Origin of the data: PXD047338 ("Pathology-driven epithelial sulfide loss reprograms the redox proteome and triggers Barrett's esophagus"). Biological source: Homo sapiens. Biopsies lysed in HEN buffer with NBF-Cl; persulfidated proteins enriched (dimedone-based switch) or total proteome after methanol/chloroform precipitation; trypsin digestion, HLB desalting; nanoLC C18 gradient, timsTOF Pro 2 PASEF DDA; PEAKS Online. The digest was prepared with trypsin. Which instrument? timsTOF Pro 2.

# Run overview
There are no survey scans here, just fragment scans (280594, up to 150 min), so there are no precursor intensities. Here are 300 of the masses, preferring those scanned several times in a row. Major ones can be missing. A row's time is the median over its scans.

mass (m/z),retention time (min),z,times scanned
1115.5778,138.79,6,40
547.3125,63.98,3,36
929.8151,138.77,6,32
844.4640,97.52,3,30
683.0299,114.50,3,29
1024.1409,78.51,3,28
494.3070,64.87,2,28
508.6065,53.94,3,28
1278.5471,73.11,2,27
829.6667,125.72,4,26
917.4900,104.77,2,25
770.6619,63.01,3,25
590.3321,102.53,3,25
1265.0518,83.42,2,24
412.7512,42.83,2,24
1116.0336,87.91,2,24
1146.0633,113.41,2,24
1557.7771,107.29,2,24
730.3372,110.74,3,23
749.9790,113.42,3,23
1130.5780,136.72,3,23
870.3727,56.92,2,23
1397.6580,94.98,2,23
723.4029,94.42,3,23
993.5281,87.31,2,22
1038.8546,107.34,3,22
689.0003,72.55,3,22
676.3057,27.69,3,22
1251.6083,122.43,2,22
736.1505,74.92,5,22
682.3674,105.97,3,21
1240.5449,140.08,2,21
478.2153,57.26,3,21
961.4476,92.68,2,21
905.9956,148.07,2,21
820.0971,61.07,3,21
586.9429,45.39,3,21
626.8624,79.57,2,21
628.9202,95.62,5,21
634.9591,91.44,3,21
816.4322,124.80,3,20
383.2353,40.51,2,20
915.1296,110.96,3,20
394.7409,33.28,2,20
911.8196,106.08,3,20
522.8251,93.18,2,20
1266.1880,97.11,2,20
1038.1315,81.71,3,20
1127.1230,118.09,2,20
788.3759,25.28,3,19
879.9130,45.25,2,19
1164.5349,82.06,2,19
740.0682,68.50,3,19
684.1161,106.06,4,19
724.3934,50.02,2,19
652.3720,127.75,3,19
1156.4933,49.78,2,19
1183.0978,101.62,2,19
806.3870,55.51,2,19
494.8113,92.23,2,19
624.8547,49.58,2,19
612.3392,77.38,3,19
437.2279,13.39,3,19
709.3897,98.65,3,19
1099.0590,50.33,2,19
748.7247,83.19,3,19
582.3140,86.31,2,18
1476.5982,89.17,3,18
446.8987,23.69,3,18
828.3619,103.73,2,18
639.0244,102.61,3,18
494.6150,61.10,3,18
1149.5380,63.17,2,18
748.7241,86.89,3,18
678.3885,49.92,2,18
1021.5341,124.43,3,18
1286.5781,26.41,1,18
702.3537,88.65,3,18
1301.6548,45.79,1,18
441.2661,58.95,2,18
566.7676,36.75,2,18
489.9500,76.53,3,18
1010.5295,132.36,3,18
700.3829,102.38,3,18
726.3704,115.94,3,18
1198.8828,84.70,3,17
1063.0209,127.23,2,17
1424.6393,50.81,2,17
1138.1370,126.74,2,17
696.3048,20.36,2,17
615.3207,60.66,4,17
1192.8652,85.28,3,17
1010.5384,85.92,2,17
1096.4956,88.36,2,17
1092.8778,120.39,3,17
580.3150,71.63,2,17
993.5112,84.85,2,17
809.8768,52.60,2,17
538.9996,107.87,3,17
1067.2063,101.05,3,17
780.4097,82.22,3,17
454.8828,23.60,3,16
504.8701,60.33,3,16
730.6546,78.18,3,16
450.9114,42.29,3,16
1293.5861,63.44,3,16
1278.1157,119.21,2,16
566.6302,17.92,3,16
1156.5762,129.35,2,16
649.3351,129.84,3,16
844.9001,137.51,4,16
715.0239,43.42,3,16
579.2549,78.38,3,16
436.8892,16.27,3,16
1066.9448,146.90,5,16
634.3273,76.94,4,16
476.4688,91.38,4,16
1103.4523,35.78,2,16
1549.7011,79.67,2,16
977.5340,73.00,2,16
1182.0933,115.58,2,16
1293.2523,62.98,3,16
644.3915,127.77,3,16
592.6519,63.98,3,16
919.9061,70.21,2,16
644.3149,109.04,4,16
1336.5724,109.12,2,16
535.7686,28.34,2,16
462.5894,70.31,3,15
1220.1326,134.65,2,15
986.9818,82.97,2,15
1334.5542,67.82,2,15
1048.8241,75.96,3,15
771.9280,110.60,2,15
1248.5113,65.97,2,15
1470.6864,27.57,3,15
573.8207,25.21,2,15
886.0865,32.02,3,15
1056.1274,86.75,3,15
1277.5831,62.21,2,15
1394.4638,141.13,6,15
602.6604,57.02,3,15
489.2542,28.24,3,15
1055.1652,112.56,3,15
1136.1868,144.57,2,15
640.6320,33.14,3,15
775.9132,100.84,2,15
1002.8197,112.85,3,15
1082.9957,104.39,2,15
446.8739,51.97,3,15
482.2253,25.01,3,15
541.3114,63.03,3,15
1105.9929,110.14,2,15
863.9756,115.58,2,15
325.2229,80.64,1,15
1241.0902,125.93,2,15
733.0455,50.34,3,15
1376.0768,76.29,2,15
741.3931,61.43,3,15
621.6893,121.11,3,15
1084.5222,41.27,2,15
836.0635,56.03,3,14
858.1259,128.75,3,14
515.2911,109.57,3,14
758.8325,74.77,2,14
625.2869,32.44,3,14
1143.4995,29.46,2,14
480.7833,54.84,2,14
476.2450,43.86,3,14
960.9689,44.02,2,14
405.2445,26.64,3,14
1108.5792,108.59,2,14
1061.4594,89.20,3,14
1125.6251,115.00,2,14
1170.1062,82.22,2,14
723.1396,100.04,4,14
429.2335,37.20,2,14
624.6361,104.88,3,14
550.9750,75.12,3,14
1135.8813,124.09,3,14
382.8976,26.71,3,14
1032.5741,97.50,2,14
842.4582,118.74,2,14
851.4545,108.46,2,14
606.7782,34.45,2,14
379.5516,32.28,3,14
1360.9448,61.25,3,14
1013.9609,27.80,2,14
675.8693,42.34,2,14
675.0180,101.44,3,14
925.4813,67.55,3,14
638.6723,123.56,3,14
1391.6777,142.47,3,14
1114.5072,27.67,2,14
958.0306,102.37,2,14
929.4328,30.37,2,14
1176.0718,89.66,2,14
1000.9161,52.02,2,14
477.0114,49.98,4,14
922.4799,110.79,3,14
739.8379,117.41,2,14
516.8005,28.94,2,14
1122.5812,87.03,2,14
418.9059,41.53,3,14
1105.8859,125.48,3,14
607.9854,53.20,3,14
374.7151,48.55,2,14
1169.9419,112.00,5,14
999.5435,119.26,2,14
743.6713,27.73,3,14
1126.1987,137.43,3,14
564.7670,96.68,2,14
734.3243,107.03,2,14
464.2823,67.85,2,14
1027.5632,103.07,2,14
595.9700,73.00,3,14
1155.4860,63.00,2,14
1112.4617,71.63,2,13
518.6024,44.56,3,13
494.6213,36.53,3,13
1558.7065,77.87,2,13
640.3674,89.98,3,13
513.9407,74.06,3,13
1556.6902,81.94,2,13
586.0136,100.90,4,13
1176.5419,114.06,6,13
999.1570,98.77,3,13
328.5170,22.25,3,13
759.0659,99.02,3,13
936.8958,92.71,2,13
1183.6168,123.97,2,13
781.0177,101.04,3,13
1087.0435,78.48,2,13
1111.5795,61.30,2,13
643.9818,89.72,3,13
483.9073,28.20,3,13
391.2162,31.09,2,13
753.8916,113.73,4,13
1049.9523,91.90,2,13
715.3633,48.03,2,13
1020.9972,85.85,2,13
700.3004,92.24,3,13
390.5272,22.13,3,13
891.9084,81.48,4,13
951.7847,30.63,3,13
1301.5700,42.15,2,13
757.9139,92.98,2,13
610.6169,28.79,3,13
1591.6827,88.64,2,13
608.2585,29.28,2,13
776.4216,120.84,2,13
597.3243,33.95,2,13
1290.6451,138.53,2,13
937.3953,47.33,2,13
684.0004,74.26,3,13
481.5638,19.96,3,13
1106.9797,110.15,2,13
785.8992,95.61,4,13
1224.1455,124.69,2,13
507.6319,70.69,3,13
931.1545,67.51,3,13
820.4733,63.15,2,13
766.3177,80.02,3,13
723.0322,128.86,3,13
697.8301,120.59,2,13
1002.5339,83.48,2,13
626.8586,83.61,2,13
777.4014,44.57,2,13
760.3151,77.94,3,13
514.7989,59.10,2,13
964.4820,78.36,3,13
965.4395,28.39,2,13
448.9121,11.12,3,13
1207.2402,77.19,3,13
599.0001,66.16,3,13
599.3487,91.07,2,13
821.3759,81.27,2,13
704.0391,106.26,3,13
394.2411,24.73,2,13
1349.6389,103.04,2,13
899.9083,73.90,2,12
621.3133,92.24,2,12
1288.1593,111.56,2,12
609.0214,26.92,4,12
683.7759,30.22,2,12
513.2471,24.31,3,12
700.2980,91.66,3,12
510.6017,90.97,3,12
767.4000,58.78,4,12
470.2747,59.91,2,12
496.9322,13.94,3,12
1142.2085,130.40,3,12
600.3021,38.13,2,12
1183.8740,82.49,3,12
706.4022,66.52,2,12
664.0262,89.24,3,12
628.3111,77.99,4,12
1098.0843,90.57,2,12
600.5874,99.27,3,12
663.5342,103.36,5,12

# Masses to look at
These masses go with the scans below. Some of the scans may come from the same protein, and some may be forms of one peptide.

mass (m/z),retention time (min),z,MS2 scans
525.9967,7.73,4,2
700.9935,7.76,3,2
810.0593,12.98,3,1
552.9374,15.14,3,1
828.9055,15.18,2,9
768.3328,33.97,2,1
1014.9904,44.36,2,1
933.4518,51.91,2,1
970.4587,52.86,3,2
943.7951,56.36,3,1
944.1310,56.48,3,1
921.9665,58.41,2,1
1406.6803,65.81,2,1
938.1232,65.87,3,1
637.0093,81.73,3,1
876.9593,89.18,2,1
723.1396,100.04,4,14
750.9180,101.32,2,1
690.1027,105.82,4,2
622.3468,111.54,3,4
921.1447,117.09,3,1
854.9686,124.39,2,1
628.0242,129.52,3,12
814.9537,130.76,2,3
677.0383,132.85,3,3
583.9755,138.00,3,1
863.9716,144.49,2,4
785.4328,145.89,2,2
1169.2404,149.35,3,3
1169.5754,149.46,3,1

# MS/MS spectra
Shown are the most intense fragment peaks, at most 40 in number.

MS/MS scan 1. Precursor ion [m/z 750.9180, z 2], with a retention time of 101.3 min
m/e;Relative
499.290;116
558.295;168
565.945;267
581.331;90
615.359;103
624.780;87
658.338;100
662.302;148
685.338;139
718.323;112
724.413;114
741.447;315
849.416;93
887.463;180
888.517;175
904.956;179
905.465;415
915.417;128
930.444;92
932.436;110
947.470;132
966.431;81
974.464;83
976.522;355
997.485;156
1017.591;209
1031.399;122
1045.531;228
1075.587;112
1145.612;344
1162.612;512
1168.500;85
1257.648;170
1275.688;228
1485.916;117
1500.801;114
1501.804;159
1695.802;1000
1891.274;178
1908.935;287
Interpreted peaks: 741.447 is y7, 888.517 is y8 +F, 1145.612 is y10 +QE, 1045.531 is b9, 1257.648 is b11 +IV, 724.413 is y7-NH3
Peptide call: LLEQEFADVIVKP
Match confidence: high
Other contenders: none in contention

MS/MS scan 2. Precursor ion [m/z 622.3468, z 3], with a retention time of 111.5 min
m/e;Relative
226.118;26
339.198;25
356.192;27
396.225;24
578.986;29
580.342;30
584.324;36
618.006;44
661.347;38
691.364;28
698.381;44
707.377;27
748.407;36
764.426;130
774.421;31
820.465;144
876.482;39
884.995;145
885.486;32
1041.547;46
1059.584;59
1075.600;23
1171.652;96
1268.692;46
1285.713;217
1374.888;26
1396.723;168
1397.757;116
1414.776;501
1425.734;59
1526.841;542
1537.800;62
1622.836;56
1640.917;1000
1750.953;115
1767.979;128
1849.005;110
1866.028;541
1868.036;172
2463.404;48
Interpreted peaks: 396.225 is y6++, 1171.652 is y10, 1285.713 is y11 +N, 707.377 is y12++ +Q, 1526.841 is y13 +L, 820.465 is y14++ +L, 1767.979 is y15 +Q, 226.118 is b2 +PQ, 339.198 is b3 +L, 580.342 is b5 +LQ, 661.347 is y5-NH3, 774.421 is y6-NH3, 1041.547 is y9-NH3, 1396.723 is y12-NH3, 698.381 is y12-H2O++, 1750.953 is y15-NH3, 356.192 is int. LQN
Peptide call: PQLLQNIN(-17.03)GIIEAFRR
Match confidence: very low
Other contenders: PQLLQN(-17.03)INGIIEAFRR (very low)
Localization is not certain.

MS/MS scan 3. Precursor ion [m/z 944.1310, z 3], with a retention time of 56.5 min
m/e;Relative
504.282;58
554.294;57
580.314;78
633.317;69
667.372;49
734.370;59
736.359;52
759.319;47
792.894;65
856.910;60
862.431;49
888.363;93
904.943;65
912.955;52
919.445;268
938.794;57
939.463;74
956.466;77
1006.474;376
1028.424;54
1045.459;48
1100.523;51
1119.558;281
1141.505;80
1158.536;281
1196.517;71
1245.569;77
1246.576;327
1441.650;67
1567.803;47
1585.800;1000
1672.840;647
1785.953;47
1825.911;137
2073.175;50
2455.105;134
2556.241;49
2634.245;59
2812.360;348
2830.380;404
Interpreted peaks: 504.282 is y4, 633.317 is y5 +E, 734.370 is y6 +T, 862.431 is y7 +Q, 919.445 is y8 +G, 1006.474 is y9 +S, 1119.558 is y10 +L, 1585.800 is y14, 1672.840 is y15 +S, 1785.953 is y16 +I, 759.319 is b7, 888.363 is b8 +E, 1045.459 is b9 +R(+0.98), 1158.536 is b10 +I, 1245.569 is b11 +S, 912.955 is b16++, 956.466 is b17++ +S, 2556.241 is b23, 736.359 is y13-NH3++, 1567.803 is y14-H2O, 1028.424 is b9-NH3, 1141.505 is b10-NH3, 2830.380 is prec, 667.372 is int. PQIQLS
Peptide call: QAESQSQER(+0.98)ISPQIQLSGQTEQTQK
Match confidence: high
Other contenders: none in contention

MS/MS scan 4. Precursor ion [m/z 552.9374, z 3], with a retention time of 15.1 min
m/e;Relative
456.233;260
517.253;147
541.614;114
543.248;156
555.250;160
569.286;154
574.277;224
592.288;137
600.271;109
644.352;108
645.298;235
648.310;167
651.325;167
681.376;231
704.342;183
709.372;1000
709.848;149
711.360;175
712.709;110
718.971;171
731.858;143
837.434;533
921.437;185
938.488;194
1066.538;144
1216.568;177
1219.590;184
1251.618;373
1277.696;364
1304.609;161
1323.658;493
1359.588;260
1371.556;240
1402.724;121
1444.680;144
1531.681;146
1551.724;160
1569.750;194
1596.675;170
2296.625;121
Interpreted peaks: 456.233 is b4, 709.372 is b7 +PGV, 837.434 is b8 +Q, 938.488 is b9 +T, 1066.538 is b10 +Q, 1251.618 is b12 +GQ, 592.288 is b6-H2O, 731.858 is b15-H2O++, 681.376 is a7
Peptide call: GQNRPGVQTQGQATGSA
Match confidence: high
Other contenders: none in contention

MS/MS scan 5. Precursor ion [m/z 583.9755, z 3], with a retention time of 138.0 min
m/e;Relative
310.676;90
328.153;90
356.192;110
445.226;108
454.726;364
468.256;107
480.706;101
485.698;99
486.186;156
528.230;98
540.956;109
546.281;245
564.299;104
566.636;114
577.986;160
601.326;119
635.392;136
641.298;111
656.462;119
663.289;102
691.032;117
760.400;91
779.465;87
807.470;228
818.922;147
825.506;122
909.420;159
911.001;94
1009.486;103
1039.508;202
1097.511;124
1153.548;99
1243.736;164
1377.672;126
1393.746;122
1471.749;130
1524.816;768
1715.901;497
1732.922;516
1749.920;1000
Interpreted peaks: 818.922 is y15++, 546.281 is b10++, 577.986 is prec-H2O+++, 1749.920 is prec
Peptide call: LAKDSSADRFLNSLGR
Match confidence: very low
Other contenders: PQLLQNINGIIEAFR and an aluminium ion in place of three protons (+23.958 Da), position not fixed by the fragments (very low)
Different peptides fit this precursor.

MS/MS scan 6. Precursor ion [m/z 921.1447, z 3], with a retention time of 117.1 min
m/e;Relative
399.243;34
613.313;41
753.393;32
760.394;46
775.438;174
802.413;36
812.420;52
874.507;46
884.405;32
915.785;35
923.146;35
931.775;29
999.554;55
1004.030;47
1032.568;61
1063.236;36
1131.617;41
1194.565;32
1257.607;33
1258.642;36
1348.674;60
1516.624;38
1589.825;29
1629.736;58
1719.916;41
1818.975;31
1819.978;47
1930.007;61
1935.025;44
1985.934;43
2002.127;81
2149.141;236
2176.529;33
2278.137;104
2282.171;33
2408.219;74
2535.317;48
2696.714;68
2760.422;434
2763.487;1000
Interpreted peaks: 999.554 is y9, 1348.674 is y12 +PHD, 802.413 is y14++ +VK(+27.99), 2149.141 is y19, 2278.137 is y20 +E, 2535.317 is y22 +EQ, 613.313 is b5, 760.394 is b6 +F
Peptide call: LLEQEFADVIVK(+27.99)PHDPATVDEVLR
Match confidence: low
Other contenders: none in contention

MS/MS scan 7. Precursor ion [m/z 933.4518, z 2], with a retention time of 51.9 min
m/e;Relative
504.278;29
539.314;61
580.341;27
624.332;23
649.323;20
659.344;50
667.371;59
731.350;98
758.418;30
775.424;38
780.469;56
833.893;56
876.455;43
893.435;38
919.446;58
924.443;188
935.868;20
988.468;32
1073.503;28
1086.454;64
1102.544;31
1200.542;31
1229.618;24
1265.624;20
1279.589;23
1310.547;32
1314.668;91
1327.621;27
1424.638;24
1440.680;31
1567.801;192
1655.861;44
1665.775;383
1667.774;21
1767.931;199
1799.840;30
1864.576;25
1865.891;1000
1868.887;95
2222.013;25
Interpreted peaks: 504.278 is y4, 919.446 is y8, 1086.454 is y9 +S(+79.97), 1440.680 is y12 +IQL, 1665.775 is y14 +PQ, 539.314 is b5, 667.371 is b6 +Q, 780.469 is b7 +L, 988.468 is y9-H3PO4, 1229.618 is y11-H3PO4, 1310.547 is y11-NH3, 1567.801 is y14-H3PO4, 924.443 is prec-H2O++, 1865.891 is prec, 580.341 is int. PQIQL
Peptide call: ISPQIQLS(+79.97)GQTEQTQK
Match confidence: high
Other contenders: none in contention

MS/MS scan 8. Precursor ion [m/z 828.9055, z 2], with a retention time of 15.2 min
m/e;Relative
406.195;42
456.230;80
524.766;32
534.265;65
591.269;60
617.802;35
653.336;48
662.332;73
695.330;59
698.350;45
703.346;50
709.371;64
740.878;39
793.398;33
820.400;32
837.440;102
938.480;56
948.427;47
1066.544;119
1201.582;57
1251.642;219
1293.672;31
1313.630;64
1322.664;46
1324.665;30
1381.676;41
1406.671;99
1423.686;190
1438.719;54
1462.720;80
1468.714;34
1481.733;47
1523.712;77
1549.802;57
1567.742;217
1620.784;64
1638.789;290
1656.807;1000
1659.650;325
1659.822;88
The same neutral mass as scan 4, at another charge and at about the same time. Recurring here: that scan's b4, b7, b8, b9, b10 and b12.
Interpreted peaks: 406.195 is y5, 591.269 is y7 +GQ, 948.427 is y10 +QTQ, 1201.582 is y13 +PGV, 456.230 is b4, 709.371 is b7 +PGV, 837.440 is b8 +Q, 938.480 is b9 +T, 1066.544 is b10 +Q, 1251.642 is b12 +GQ, 1322.664 is b13 +A, 1423.686 is b14 +T, 740.878 is b15++ +G, 1567.742 is b16 +S, 524.766 is b10-H2O++, 617.802 is b12-NH3++, 1406.671 is b14-NH3, 703.346 is b14-H2O++, 1462.720 is b15-H2O, 820.400 is prec-NH3++, 1656.807 is prec
Peptide call: GQNRPGVQTQGQATGSA
Match confidence: very high
Other contenders: none in contention

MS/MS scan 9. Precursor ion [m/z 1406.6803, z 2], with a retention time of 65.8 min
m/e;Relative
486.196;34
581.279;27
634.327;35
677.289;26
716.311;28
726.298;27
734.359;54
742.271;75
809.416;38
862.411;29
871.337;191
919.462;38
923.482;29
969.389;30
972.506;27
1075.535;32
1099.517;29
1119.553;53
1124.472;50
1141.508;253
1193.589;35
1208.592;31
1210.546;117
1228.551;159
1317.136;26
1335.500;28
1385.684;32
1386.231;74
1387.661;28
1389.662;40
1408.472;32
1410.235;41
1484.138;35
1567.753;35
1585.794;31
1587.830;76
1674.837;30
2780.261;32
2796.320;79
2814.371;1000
Against scan 3, the neutral mass is about 18.03 Da lighter. Shared peaks include that scan's y6, y7, y8, y10 and y14.
Interpreted peaks: 734.359 is y6, 862.411 is y7 +Q, 919.462 is y8 +G, 1119.553 is y10 +LS, 1585.794 is y14, 871.337 is b8, 1210.546 is b11-NH3
Peptide call: (-17.03)-QAESQSQERISPQIQLSGQTEQTQK
Match confidence: high
Other contenders: none in contention

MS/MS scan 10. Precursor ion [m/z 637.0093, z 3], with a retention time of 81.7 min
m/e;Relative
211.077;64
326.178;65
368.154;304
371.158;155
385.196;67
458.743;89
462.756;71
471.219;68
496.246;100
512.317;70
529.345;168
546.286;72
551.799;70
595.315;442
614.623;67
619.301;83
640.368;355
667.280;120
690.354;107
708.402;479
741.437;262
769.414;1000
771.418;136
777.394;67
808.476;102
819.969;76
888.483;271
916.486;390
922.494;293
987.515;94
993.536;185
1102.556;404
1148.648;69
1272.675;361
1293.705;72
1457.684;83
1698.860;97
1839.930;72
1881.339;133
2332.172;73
Interpreted peaks: 368.154 is y3 +PHD, 496.246 is y4 +K, 595.315 is y5 +V, 708.402 is y6 +I, 922.494 is y8 +DV, 993.536 is y9 +A, 512.317 is b4, 640.368 is b5 +Q, 769.414 is b6 +E, 916.486 is b7 +F, 458.743 is b7++, 987.515 is b8 +A, 1102.556 is b9 +D, 771.418 is b13++, 819.969 is b14++ +P, 888.483 is b15++ +H, 690.354 is y12-H2O++
Peptide call: RLLEQEFADVIVKPHD
Match confidence: very high
Other contenders: none in contention

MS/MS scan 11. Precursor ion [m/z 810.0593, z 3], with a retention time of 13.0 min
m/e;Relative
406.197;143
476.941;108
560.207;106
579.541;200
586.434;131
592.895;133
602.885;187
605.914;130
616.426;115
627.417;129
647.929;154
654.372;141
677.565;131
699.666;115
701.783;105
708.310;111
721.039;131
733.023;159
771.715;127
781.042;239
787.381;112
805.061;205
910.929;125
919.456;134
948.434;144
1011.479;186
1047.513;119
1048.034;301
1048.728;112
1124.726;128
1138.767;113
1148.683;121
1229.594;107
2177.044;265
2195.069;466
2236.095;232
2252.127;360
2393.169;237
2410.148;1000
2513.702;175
Against scan 8, the neutral mass is about 771.36 Da heavier. Shared peaks include scan 8's y5 and y10. Shifted by that mass: that scan's b14 to 2195.069 (b21 here).
Interpreted peaks: 406.197 is y5, 948.434 is y10, 1047.513 is y11 +V, 919.456 is b17++, 2195.069 is b21, 2252.127 is b22 +G, 910.929 is b17-NH3++, 2177.044 is b21-H2O
Peptide call: QSQQGSRGQNRPGVQTQGQATGSA
Match confidence: moderate
Other contenders: none in contention

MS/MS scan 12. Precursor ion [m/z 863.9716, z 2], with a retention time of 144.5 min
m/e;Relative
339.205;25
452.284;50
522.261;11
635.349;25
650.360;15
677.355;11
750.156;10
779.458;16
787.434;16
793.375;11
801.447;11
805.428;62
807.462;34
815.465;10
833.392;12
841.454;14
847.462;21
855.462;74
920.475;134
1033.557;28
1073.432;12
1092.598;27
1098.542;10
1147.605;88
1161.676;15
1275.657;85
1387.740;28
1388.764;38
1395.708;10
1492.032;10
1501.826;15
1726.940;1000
Interpreted peaks: 522.261 is y4, 635.349 is y5 +I, 920.475 is y8 +N(+0.98)GI, 1033.557 is y9 +I, 1147.605 is y10 +N, 1275.657 is y11 +Q, 1388.764 is y12 +L, 1501.826 is y13 +L, 339.205 is b3 +PQL, 452.284 is b4 +L, 807.462 is b7 +QNI, 1092.598 is b10 +N(+0.98)GI, 787.434 is y7-H2O, 677.355 is b6-NH3, 1387.740 is b13-H2O, 855.462 is prec-NH3++, 1726.940 is prec
Peptide call: PQLLQNIN(+0.98)GIIEAFR
Match confidence: high
Other contenders: none in contention

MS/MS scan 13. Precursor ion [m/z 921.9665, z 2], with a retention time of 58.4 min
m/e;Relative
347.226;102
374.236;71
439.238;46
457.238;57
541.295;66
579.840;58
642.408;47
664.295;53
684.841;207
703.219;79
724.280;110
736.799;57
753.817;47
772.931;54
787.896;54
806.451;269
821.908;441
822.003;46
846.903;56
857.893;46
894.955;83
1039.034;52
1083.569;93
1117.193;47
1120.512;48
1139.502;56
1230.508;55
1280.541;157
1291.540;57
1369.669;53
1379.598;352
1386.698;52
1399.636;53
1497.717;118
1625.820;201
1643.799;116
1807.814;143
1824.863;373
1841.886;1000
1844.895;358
Interpreted peaks: 347.226 is y3 +TVK, 806.451 is y8, 1083.569 is y10 +YN, 1386.698 is y12 +W(+15.99)T, 821.908 is y16++, 457.238 is b6, 1369.669 is y12-NH3, 684.841 is y12-H2O++, 1497.717 is y14-NH3, 439.238 is b6-H2O, 1120.512 is b11-H2O, 1379.598 is b14-H2O
Peptide call: TVAGGAW(+15.99)TYNTTSAVTVK
Match confidence: low
Other contenders: none in contention

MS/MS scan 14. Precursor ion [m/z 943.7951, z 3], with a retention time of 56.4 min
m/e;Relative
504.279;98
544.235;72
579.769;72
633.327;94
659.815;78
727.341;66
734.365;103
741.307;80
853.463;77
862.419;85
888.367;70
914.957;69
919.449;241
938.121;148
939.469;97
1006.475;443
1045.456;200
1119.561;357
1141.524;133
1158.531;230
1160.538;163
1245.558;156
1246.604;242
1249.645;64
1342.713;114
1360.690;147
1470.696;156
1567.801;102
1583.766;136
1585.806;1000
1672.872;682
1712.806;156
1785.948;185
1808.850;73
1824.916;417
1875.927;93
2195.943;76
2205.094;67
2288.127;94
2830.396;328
Against scan 3, the neutral mass is about 1.01 Da lighter. The peaks in common include scan 3's y6, y7, y8, y9, y10, y14, y15 and y16.
Interpreted peaks: 504.279 is y4, 633.327 is y5 +E, 734.365 is y6 +T, 862.419 is y7 +Q, 919.449 is y8 +G, 1006.475 is y9 +S, 1119.561 is y10 +L, 1360.690 is y12 +IQ, 1585.806 is y14 +PQ, 1672.872 is y15 +S, 1785.948 is y16 +I, 544.235 is b5, 888.367 is b8 +SQE, 1342.713 is y12-H2O, 1567.801 is y14-H2O, 741.307 is b7-H2O, 938.121 is prec-NH3+++
Peptide call: QAESQSQERISPQIQLSGQTEQTQK
Match confidence: very high
Other contenders: none in contention

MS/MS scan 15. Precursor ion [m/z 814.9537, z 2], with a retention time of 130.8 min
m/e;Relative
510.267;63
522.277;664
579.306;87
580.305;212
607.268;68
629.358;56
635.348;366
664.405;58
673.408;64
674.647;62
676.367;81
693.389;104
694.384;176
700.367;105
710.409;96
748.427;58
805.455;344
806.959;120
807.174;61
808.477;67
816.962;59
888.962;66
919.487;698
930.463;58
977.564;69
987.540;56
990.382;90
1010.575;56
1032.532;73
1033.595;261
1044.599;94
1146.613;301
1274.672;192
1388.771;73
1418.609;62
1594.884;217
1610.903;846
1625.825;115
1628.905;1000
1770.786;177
Interpreted peaks: 635.348 is y5, 748.427 is y6 +I, 805.455 is y7 +G, 919.487 is y8 +N, 1146.613 is y10 +NI, 1274.672 is y11 +Q, 694.384 is y12++ +L, 710.409 is b6, 580.305 is b5-NH3, 693.389 is b6-NH3, 1628.905 is prec
Peptide call: QLLQNINGIIEAFR
Match confidence: very high
Other contenders: none in contention

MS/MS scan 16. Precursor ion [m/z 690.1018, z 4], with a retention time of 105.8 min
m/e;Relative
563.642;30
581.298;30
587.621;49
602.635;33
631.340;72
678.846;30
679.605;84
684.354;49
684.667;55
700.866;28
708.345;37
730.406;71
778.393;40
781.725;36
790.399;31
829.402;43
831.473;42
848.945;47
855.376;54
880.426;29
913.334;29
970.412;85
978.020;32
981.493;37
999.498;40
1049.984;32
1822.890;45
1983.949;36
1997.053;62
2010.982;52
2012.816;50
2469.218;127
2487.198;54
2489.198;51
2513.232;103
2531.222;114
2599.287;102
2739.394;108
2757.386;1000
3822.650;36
Interpreted peaks: 631.340 is y5, 730.406 is y6 +V, 563.642 is y15+++, 2531.222 is y22, 855.376 is b7, 970.412 is b8 +D, 2513.232 is y22-H2O, 2010.982 is b18-NH3, 2757.386 is prec
Peptide call: LLEQEFADVIVKPHDPATVDEVLR and an aluminium ion in place of three protons (+23.958 Da), position not fixed by the fragments
Match confidence: low
Other contenders: none in contention

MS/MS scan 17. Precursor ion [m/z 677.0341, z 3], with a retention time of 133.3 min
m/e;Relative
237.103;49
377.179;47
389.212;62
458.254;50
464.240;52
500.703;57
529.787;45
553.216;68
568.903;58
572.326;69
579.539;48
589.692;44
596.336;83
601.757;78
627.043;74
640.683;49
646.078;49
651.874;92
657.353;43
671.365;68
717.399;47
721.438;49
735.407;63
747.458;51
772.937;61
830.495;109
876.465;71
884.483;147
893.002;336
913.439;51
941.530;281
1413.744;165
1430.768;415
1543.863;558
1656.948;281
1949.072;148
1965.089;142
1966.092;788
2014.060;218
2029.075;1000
Interpreted peaks: 651.874 is y11++, 1430.768 is y12 +Q, 1543.863 is y13 +L, 1656.948 is y14 +L, 893.002 is y15++ +Q, 941.530 is y16++ +P, 529.787 is y9-NH3++, 1413.744 is y12-NH3, 884.483 is y15-NH3++, 671.365 is prec-NH3+++
Peptide call: M(+15.99)PQLLQNINGIIEAFRR
Match confidence: high
Other contenders: none in contention

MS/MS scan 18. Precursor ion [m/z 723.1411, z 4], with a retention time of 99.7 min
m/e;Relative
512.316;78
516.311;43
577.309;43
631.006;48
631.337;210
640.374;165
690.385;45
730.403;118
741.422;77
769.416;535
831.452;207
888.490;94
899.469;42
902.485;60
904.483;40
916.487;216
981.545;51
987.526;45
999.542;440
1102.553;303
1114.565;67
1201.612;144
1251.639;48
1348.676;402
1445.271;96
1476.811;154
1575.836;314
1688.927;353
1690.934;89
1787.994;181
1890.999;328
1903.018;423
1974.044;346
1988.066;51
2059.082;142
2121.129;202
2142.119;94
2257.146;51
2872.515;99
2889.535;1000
Against scan 10, this peptide measures about 980.53 Da heavier. Recurring here: that scan's b4, b5, b6, b7, b8, b9 and b15++. Shifted by that mass: scan 10's y3 to 1348.676 (y12 here), y5 to 1575.836 (y14 here), y6 to 1688.927 (y15 here), y8 to 1903.018 (y17 here), y9 to 1974.044 (y18 here).
Interpreted peaks: 516.311 is y4, 631.337 is y5 +D, 730.403 is y6 +V, 831.452 is y7 +T, 902.485 is y8 +A, 999.542 is y9 +P, 1114.565 is y10 +D, 1251.639 is y11 +H, 1348.676 is y12 +P, 1575.836 is y14 +VK, 1688.927 is y15 +I, 1787.994 is y16 +V, 1903.018 is y17 +D, 1974.044 is y18 +A, 2121.129 is y19 +F, 512.316 is b4, 640.374 is b5 +Q, 769.416 is b6 +E, 916.487 is b7 +F, 987.526 is b8 +A, 1102.553 is b9 +D, 1201.612 is b10 +V, 888.490 is b15++, 1890.999 is b16 +D, 631.006 is b16+++, 1988.066 is b17 +P, 2059.082 is b18 +A, 899.469 is b7-NH3, 2142.119 is b19-H2O, 741.422 is a6, 1445.271 is prec++, 2889.535 is prec
Peptide call: RLLEQEFADVIVKPHDPATVDEVLR
Match confidence: very high
Other contenders: none in contention

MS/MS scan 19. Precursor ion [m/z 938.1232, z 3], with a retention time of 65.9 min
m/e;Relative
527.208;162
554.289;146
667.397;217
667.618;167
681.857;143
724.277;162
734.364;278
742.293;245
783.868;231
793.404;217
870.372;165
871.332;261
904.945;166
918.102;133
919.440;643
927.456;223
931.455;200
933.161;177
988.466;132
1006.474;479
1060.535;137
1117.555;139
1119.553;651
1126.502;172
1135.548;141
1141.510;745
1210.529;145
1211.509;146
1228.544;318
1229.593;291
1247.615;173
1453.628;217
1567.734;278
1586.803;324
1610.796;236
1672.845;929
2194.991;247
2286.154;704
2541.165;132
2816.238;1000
The same neutral mass as scan 9, at another charge and at about the same time. Recurring here: that scan's b8, y6 and y10.
Interpreted peaks: 734.364 is y6, 919.440 is y8 +GQ, 1006.474 is y9 +S, 1119.553 is y10 +L, 1247.615 is y11 +Q, 793.404 is y14++ +PQI, 1672.845 is y15 +S, 2286.154 is y20, 527.208 is b5, 742.293 is b7 +SQ, 871.332 is b8 +E, 988.466 is y9-H2O, 1229.593 is y11-H2O, 724.277 is b7-H2O, 1210.529 is b11-NH3
Peptide call: (-17.03)-QAESQSQERISPQIQLSGQTEQTQK
Match confidence: high
Other contenders: none in contention

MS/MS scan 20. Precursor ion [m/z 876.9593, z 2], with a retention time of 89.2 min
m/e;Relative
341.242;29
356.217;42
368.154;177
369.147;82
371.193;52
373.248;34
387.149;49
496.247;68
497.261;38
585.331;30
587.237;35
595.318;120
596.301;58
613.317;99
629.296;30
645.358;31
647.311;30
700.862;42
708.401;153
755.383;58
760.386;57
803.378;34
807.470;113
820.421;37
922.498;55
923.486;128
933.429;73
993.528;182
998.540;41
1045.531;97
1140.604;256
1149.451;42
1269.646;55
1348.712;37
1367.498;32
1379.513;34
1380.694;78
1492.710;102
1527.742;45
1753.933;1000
Against scan 10, the neutral mass is about 156.10 Da lighter. The peaks in common include scan 10's y3, y4, y5, y6, y8 and y9. Shifted by that mass: that scan's b4 to 356.217 (b3 here), b6 to 613.317 (b5 here), b7 to 760.386 (b6 here).
Interpreted peaks: 368.154 is y3 +PHD, 496.247 is y4 +K, 595.318 is y5 +V, 708.401 is y6 +I, 807.470 is y7 +V, 922.498 is y8 +D, 993.528 is y9 +A, 1140.604 is y10 +F, 1269.646 is y11 +E, 820.421 is y14++ +LEQ, 356.217 is b3 +LLE, 613.317 is b5 +QE, 760.386 is b6 +F, 371.193 is int. LEQ, 387.149 is int. EQE
Peptide call: LLEQEFADVIVKPHD
Match confidence: very high
Other contenders: none in contention

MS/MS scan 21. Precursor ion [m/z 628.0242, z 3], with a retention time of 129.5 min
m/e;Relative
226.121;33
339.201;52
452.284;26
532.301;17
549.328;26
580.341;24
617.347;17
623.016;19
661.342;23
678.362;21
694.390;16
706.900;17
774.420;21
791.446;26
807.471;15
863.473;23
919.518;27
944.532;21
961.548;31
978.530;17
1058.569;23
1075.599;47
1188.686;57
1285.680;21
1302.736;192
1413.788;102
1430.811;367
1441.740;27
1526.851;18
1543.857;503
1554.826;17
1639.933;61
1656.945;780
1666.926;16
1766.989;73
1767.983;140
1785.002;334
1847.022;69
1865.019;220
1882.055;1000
Relative to scan 12, the neutral mass is about 155.12 Da heavier. The peaks in common include that scan's b3, b4 and b7. Moved by the same mass: scan 12's y8 to 1075.599 (y9 here), y9 to 1188.686 (y10 here), y10 to 1302.736 (y11 here), y12 to 1543.857 (y13 here), y13 to 1656.945 (y14 here).
Interpreted peaks: 549.328 is y4, 678.362 is y5 +E, 791.446 is y6 +I, 961.548 is y8 +GI, 1075.599 is y9 +N, 1188.686 is y10 +I, 1302.736 is y11 +N, 1430.811 is y12 +Q, 1543.857 is y13 +L, 1656.945 is y14 +L, 1785.002 is y15 +Q, 226.121 is b2 +PQ, 339.201 is b3 +L, 452.284 is b4 +L, 580.341 is b5 +Q, 694.390 is b6 +N, 807.471 is b7 +I, 978.530 is b9 +NG, 532.301 is y4-NH3, 661.342 is y5-NH3, 774.420 is y6-NH3, 944.532 is y8-NH3, 1058.569 is y9-NH3, 1285.680 is y11-NH3, 706.900 is y12-H2O++, 1526.851 is y13-NH3, 1639.933 is y14-NH3, 1766.989 is y15-H2O, 1767.983 is y15-NH3, 1882.055 is prec
Peptide call: PQLLQNINGIIEAFRR
Match confidence: very high
Other contenders: none in contention

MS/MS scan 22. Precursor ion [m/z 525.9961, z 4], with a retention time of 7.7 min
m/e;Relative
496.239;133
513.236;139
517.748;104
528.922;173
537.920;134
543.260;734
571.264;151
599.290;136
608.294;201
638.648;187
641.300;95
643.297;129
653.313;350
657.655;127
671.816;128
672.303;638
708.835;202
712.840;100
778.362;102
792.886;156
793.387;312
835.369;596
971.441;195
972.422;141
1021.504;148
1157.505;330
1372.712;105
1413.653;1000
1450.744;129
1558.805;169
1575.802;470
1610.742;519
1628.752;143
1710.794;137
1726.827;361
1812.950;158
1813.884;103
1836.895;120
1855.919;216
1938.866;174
Interpreted peaks: 543.260 is y5, 672.303 is y6 +E, 835.369 is y7 +Y, 972.422 is y8 +H, 1157.505 is y10 +GQ, 643.297 is y11++ +K, 671.816 is y12++ +G, 1413.653 is y13 +A, 1726.827 is y16 +VGR(+0.98), 1610.742 is y15-NH3
Peptide call: SGTEVGR(+0.98)AGKGQHYEGSSHR
Match confidence: very low
Other contenders: SGTEVGRAGKGQHYEGSSHR at M+1 (very low)
A deamidated peptide is hard to tell from a heavier isotope of the unmodified one.

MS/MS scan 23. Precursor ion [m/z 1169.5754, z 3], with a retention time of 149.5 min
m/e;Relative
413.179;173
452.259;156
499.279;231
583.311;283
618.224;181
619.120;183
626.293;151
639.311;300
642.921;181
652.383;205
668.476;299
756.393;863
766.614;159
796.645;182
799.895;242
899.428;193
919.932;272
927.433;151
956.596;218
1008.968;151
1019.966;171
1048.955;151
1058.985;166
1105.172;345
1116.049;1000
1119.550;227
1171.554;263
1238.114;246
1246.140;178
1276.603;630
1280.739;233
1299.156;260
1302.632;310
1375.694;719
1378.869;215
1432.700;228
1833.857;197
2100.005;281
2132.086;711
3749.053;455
Interpreted peaks: 756.393 is y7, 1276.603 is y11, 1375.694 is y12 +V, 1432.700 is y13 +G, 2100.005 is y18, 1171.554 is y20++ +LE, 583.311 is b11++, 1116.049 is b20++, 1238.114 is b22++ +PF, 1302.632 is b23++ +E, 919.932 is y16-NH3++, 639.311 is b6-H2O
Peptide call: SAIRDNNPVVVLEN(+0.98)ELM(+15.99)YGVPFEFPPEAQSK
Match confidence: moderate
Other contenders: SAIRDN(+0.98)NPVVVLENELM(+15.99)YGVPFEFPPEAQSK (very low)
Localization is not certain.

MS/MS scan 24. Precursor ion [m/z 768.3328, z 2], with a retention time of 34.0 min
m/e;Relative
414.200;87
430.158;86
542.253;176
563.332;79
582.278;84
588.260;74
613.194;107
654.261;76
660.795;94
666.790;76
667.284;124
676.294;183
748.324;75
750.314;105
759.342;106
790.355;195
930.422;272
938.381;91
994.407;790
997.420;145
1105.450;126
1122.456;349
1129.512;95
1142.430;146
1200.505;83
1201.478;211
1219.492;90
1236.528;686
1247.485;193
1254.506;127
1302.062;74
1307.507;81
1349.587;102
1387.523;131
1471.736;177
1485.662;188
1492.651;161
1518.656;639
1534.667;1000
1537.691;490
Interpreted peaks: 790.355 is y6, 994.407 is y8 +GM(+15.99), 1122.456 is y9 +Q, 1236.528 is y10 +N, 1349.587 is y11 +I, 414.200 is b4, 542.253 is b5 +Q, 1105.450 is y9-NH3, 1219.492 is y10-NH3, 666.790 is y11-NH3++, 759.342 is prec-H2O++
Peptide call: DAINQGM(+15.99)DEELER
Match confidence: high
Other contenders: none in contention

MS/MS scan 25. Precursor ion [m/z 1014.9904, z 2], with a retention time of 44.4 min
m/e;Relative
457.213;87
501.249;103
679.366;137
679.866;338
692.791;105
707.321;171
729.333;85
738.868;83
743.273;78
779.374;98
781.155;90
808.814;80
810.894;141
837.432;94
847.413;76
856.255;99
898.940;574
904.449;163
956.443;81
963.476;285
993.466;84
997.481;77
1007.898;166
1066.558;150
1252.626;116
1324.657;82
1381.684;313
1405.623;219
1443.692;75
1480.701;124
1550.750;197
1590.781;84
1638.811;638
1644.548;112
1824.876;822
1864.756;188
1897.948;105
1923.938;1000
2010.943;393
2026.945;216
Interpreted peaks: 837.432 is b8, 1066.558 is b10 +TQ, 1480.701 is b15, 1638.811 is b17 +SA, 1824.876 is b18 +W, 1923.938 is b19 +V, 1550.750 is b16-NH3, 810.894 is b17-H2O++
Peptide call: GQNRPGVQTQGQATGSAWVS
Match confidence: low
Other contenders: none in contention

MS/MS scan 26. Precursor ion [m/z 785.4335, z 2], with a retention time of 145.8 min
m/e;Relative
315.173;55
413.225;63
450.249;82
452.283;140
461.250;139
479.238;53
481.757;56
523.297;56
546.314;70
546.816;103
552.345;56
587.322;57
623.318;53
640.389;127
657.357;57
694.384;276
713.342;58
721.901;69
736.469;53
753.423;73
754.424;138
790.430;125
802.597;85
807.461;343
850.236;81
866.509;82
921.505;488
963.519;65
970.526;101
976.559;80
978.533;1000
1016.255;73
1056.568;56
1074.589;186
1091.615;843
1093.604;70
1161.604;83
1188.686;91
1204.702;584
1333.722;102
Relative to scan 21, this peptide measures about 312.20 Da lighter. Recurring here: scan 21's b4, b6, b7 and b9. Moved by the same mass: that scan's y6 to 479.238 (y4 here).
Interpreted peaks: 479.238 is y4, 452.283 is b4, 694.384 is b6 +QN, 807.461 is b7 +I, 921.505 is b8 +N, 978.533 is b9 +G, 1091.615 is b10 +I, 1204.702 is b11 +I, 1333.722 is b12 +E, 790.430 is b7-NH3, 1074.589 is b10-NH3
Peptide call: PQLLQNINGIIEAF
Match confidence: very high
Other contenders: none in contention

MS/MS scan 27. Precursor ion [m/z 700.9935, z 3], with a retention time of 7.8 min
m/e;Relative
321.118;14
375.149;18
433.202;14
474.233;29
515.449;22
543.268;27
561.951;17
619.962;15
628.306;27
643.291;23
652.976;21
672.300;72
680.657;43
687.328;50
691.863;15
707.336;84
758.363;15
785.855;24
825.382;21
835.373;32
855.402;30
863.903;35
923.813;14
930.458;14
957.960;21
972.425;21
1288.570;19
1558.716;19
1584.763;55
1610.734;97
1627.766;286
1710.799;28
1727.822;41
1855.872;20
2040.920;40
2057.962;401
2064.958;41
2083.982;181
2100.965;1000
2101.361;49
Interpreted peaks: 543.268 is y5, 672.300 is y6 +E, 835.373 is y7 +Y, 972.425 is y8 +H, 707.336 is y13++, 1627.766 is y15 +GR(+0.98), 1855.872 is y17 +EV, 652.976 is y18+++ +T, 375.149 is b4, 1558.716 is b15, 1610.734 is y15-NH3, 855.402 is y16-NH3++, 2100.965 is prec
Peptide call: SGTEVGR(+0.98)AGKGQHYEGSSHR
Match confidence: low
Other contenders: SGTEVGRAGKGQ(+0.98)HYEGSSHR (very low)
Localization is not certain.

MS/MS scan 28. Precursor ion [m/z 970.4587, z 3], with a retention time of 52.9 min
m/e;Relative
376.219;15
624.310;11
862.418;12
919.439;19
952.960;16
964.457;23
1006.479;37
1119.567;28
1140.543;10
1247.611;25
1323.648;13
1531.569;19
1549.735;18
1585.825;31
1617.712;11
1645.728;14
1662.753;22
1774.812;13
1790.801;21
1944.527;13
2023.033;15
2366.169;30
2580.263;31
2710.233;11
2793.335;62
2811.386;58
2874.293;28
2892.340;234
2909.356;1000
Against scan 14, this peptide measures about 79.99 Da heavier. Recurring here: that scan's y7, y8, y9, y10 and y14.
Interpreted peaks: 376.219 is y3 +TQK, 862.418 is y7, 919.439 is y8 +G, 1006.479 is y9 +S, 1119.567 is y10 +L, 1247.611 is y11 +Q, 624.310 is y11++, 1585.825 is y14 +PQI, 2366.169 is y20, 2710.233 is y23 +ESQ, 1662.753 is b14, 1790.801 is b15 +Q, 1140.543 is b10-NH3, 1323.648 is b12-H3PO4, 1645.728 is b14-NH3, 964.457 is prec-H2O+++, 2909.356 is prec
Peptide call: QAESQSQERIS(+79.97)PQIQLSGQTEQTQK
Match confidence: low
Other contenders: QAES(+79.97)QSQERISPQIQLSGQTEQTQK (very low); QAESQS(+79.97)QERISPQIQLSGQTEQTQK (very low)
Localization is not certain.

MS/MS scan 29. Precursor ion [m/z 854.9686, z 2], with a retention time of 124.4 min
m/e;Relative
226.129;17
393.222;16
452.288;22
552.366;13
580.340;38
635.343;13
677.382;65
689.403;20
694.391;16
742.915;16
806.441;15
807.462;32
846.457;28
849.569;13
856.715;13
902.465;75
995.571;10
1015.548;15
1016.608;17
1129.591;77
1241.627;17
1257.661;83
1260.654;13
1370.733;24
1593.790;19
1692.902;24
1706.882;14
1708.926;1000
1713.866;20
Relative to scan 12, this peptide measures about 18.01 Da lighter. Recurring here: that scan's b4, b7 and y5. Moved by the same mass: scan 12's y8 to 902.465, y9 to 1015.548, y10 to 1129.591, y11 to 1257.661, y12 to 1370.733.
Interpreted peaks: 393.222 is y3 +AFR, 635.343 is y5 +IE, 902.465 is y8 +N(-17.03)GI, 1015.548 is y9 +I, 1129.591 is y10 +N, 1257.661 is y11 +Q, 1370.733 is y12 +L, 806.441 is y14++ +QL, 452.288 is b4, 580.340 is b5 +Q, 807.462 is b7 +NI, 846.457 is prec-NH3++, 1708.926 is prec
Peptide call: PQLLQNIN(-17.03)GIIEAFR
Match confidence: moderate
Other contenders: none in contention

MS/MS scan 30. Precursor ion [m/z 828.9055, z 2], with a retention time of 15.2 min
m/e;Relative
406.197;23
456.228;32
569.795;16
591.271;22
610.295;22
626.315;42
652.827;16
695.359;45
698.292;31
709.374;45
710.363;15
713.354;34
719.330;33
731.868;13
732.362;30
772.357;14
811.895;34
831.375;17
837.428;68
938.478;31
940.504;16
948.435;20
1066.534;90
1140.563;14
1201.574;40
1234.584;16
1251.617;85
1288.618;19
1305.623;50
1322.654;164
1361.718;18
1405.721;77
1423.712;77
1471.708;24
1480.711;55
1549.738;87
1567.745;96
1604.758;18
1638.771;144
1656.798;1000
Same precursor as scan 8 and at about the same time. Recurring here: that scan's b12, b13, b14, b16, y5, y7, y10 and y13.
Interpreted peaks: 406.197 is y5, 591.271 is y7 +GQ, 719.330 is y8 +Q, 948.435 is y10 +QT, 1201.574 is y13 +PGV, 1471.708 is y15 +NR, 456.228 is b4, 610.295 is b6 +PG, 709.374 is b7 +V, 837.428 is b8 +Q, 938.478 is b9 +T, 1066.534 is b10 +Q, 1251.617 is b12 +GQ, 626.315 is b12++, 1322.654 is b13 +A, 1423.712 is b14 +T, 1480.711 is b15 +G, 1567.745 is b16 +S, 1234.584 is b12-NH3, 1305.623 is b13-NH3, 652.827 is b13-H2O++, 731.868 is b15-H2O++, 732.362 is b15-NH3++, 1549.738 is b16-H2O, 1656.798 is prec
Peptide call: GQNRPGVQTQGQATGSA
Match confidence: very high
Other contenders: none in contention

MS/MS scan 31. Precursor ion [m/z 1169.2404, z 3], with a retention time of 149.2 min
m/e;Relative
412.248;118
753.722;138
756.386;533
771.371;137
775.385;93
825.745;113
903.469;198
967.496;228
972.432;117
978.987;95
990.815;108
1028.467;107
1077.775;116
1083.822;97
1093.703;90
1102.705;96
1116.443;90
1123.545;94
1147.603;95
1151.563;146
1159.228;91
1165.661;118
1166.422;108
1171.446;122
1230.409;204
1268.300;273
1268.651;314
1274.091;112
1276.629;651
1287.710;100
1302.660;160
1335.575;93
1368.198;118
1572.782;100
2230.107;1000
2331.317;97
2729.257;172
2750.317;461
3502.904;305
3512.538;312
Interpreted peaks: 756.386 is y7, 903.469 is y8 +F, 1276.629 is y11 +PFE, 1368.198 is y24++, 771.371 is b7, 967.496 is b9 +PV, 2230.107 is b20, 2750.317 is b24, 1572.782 is b28++, 1147.603 is b11-H2O
Peptide call: SAIRDNNPVVVLENELM(+15.99)YGVPFEFPPEAQSK
Match confidence: low
Other contenders: none in contention

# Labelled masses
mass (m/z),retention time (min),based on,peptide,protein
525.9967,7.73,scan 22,SGTEVGR(+0.98)AGKGQHYEGSSHR (only a guess),"CRNN, if the peptide is right"
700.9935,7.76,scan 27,SGTEVGR(+0.98)AGKGQHYEGSSHR (uncertain),"CRNN, if the peptide is right"
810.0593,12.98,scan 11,QSQQGSRGQNRPGVQTQGQATGSA (uncertain),"CRNN, if the peptide is right"
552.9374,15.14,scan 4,GQNRPGVQTQGQATGSA,CRNN
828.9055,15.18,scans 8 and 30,GQNRPGVQTQGQATGSA,CRNN
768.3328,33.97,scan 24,DAINQGM(+15.99)DEELER,PDHB
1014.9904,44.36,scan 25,GQNRPGVQTQGQATGSAWVS (uncertain),"CRNN, if the peptide is right"
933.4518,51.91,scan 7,ISPQIQLS(+79.97)GQTEQTQK,CRNN
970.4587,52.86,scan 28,QAESQSQERIS(+79.97)PQIQLSGQTEQTQK (uncertain),"CRNN, if the peptide is right"
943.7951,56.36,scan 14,QAESQSQERISPQIQLSGQTEQTQK,CRNN
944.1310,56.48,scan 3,QAESQSQER(+0.98)ISPQIQLSGQTEQTQK,CRNN
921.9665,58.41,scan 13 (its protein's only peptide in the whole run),TVAGGAW(+15.99)TYNTTSAVTVK (only a guess),"RPL37A, if the peptide is right (rests on one peptide)"
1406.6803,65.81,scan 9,(-17.03)-QAESQSQERISPQIQLSGQTEQTQK,CRNN
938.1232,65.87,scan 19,(-17.03)-QAESQSQERISPQIQLSGQTEQTQK,CRNN
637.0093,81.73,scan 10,RLLEQEFADVIVKPHD,CRNN
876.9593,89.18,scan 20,LLEQEFADVIVKPHD,CRNN
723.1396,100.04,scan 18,RLLEQEFADVIVKPHDPATVDEVLR,CRNN
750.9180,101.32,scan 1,LLEQEFADVIVKP,CRNN
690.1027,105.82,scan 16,LLEQEFADVIVKPHDPATVDEVLR with an aluminium ion in place of three protons (+23.958 Da) (unlocalised) (only a guess),"CRNN, if the peptide is right"
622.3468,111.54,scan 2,PQLLQNIN(-17.03)GIIEAFRR (only a guess),"CRNN, if the peptide is right"
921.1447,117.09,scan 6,LLEQEFADVIVK(+27.99)PHDPATVDEVLR (only a guess),"CRNN, if the peptide is right"
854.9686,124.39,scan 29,PQLLQNIN(-17.03)GIIEAFR (uncertain),"CRNN, if the peptide is right"
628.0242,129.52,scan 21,PQLLQNINGIIEAFRR,CRNN
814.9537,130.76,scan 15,QLLQNINGIIEAFR,CRNN
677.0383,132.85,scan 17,M(+15.99)PQLLQNINGIIEAFRR,CRNN
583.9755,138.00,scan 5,LAKDSSADRFLNSLGR (only a guess),-
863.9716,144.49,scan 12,PQLLQNIN(+0.98)GIIEAFR,CRNN
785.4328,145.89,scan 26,PQLLQNINGIIEAF,CRNN
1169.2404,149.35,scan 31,SAIRDNNPVVVLENELM(+15.99)YGVPFEFPPEAQSK (uncertain),"PDHB, if the peptide is right"
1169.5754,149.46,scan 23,SAIRDNNPVVVLEN(+0.98)ELM(+15.99)YGVPFEFPPEAQSK (uncertain),"PDHB, if the peptide is right"

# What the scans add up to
- Scans 1, 3, 4, 7, 8, 9, 10, 12, 14, 15, 17, 18, 19, 20, 21, 26 and 30: 12 peptides of Cornulin (CRNN, Q9UBG3). These scans cover residues 1-17, 35-59, 146-162 and 170-194 of its 495 residues. Scans 2, 6, 11, 16, 22, 25, 27, 28 and 29 may belong here too.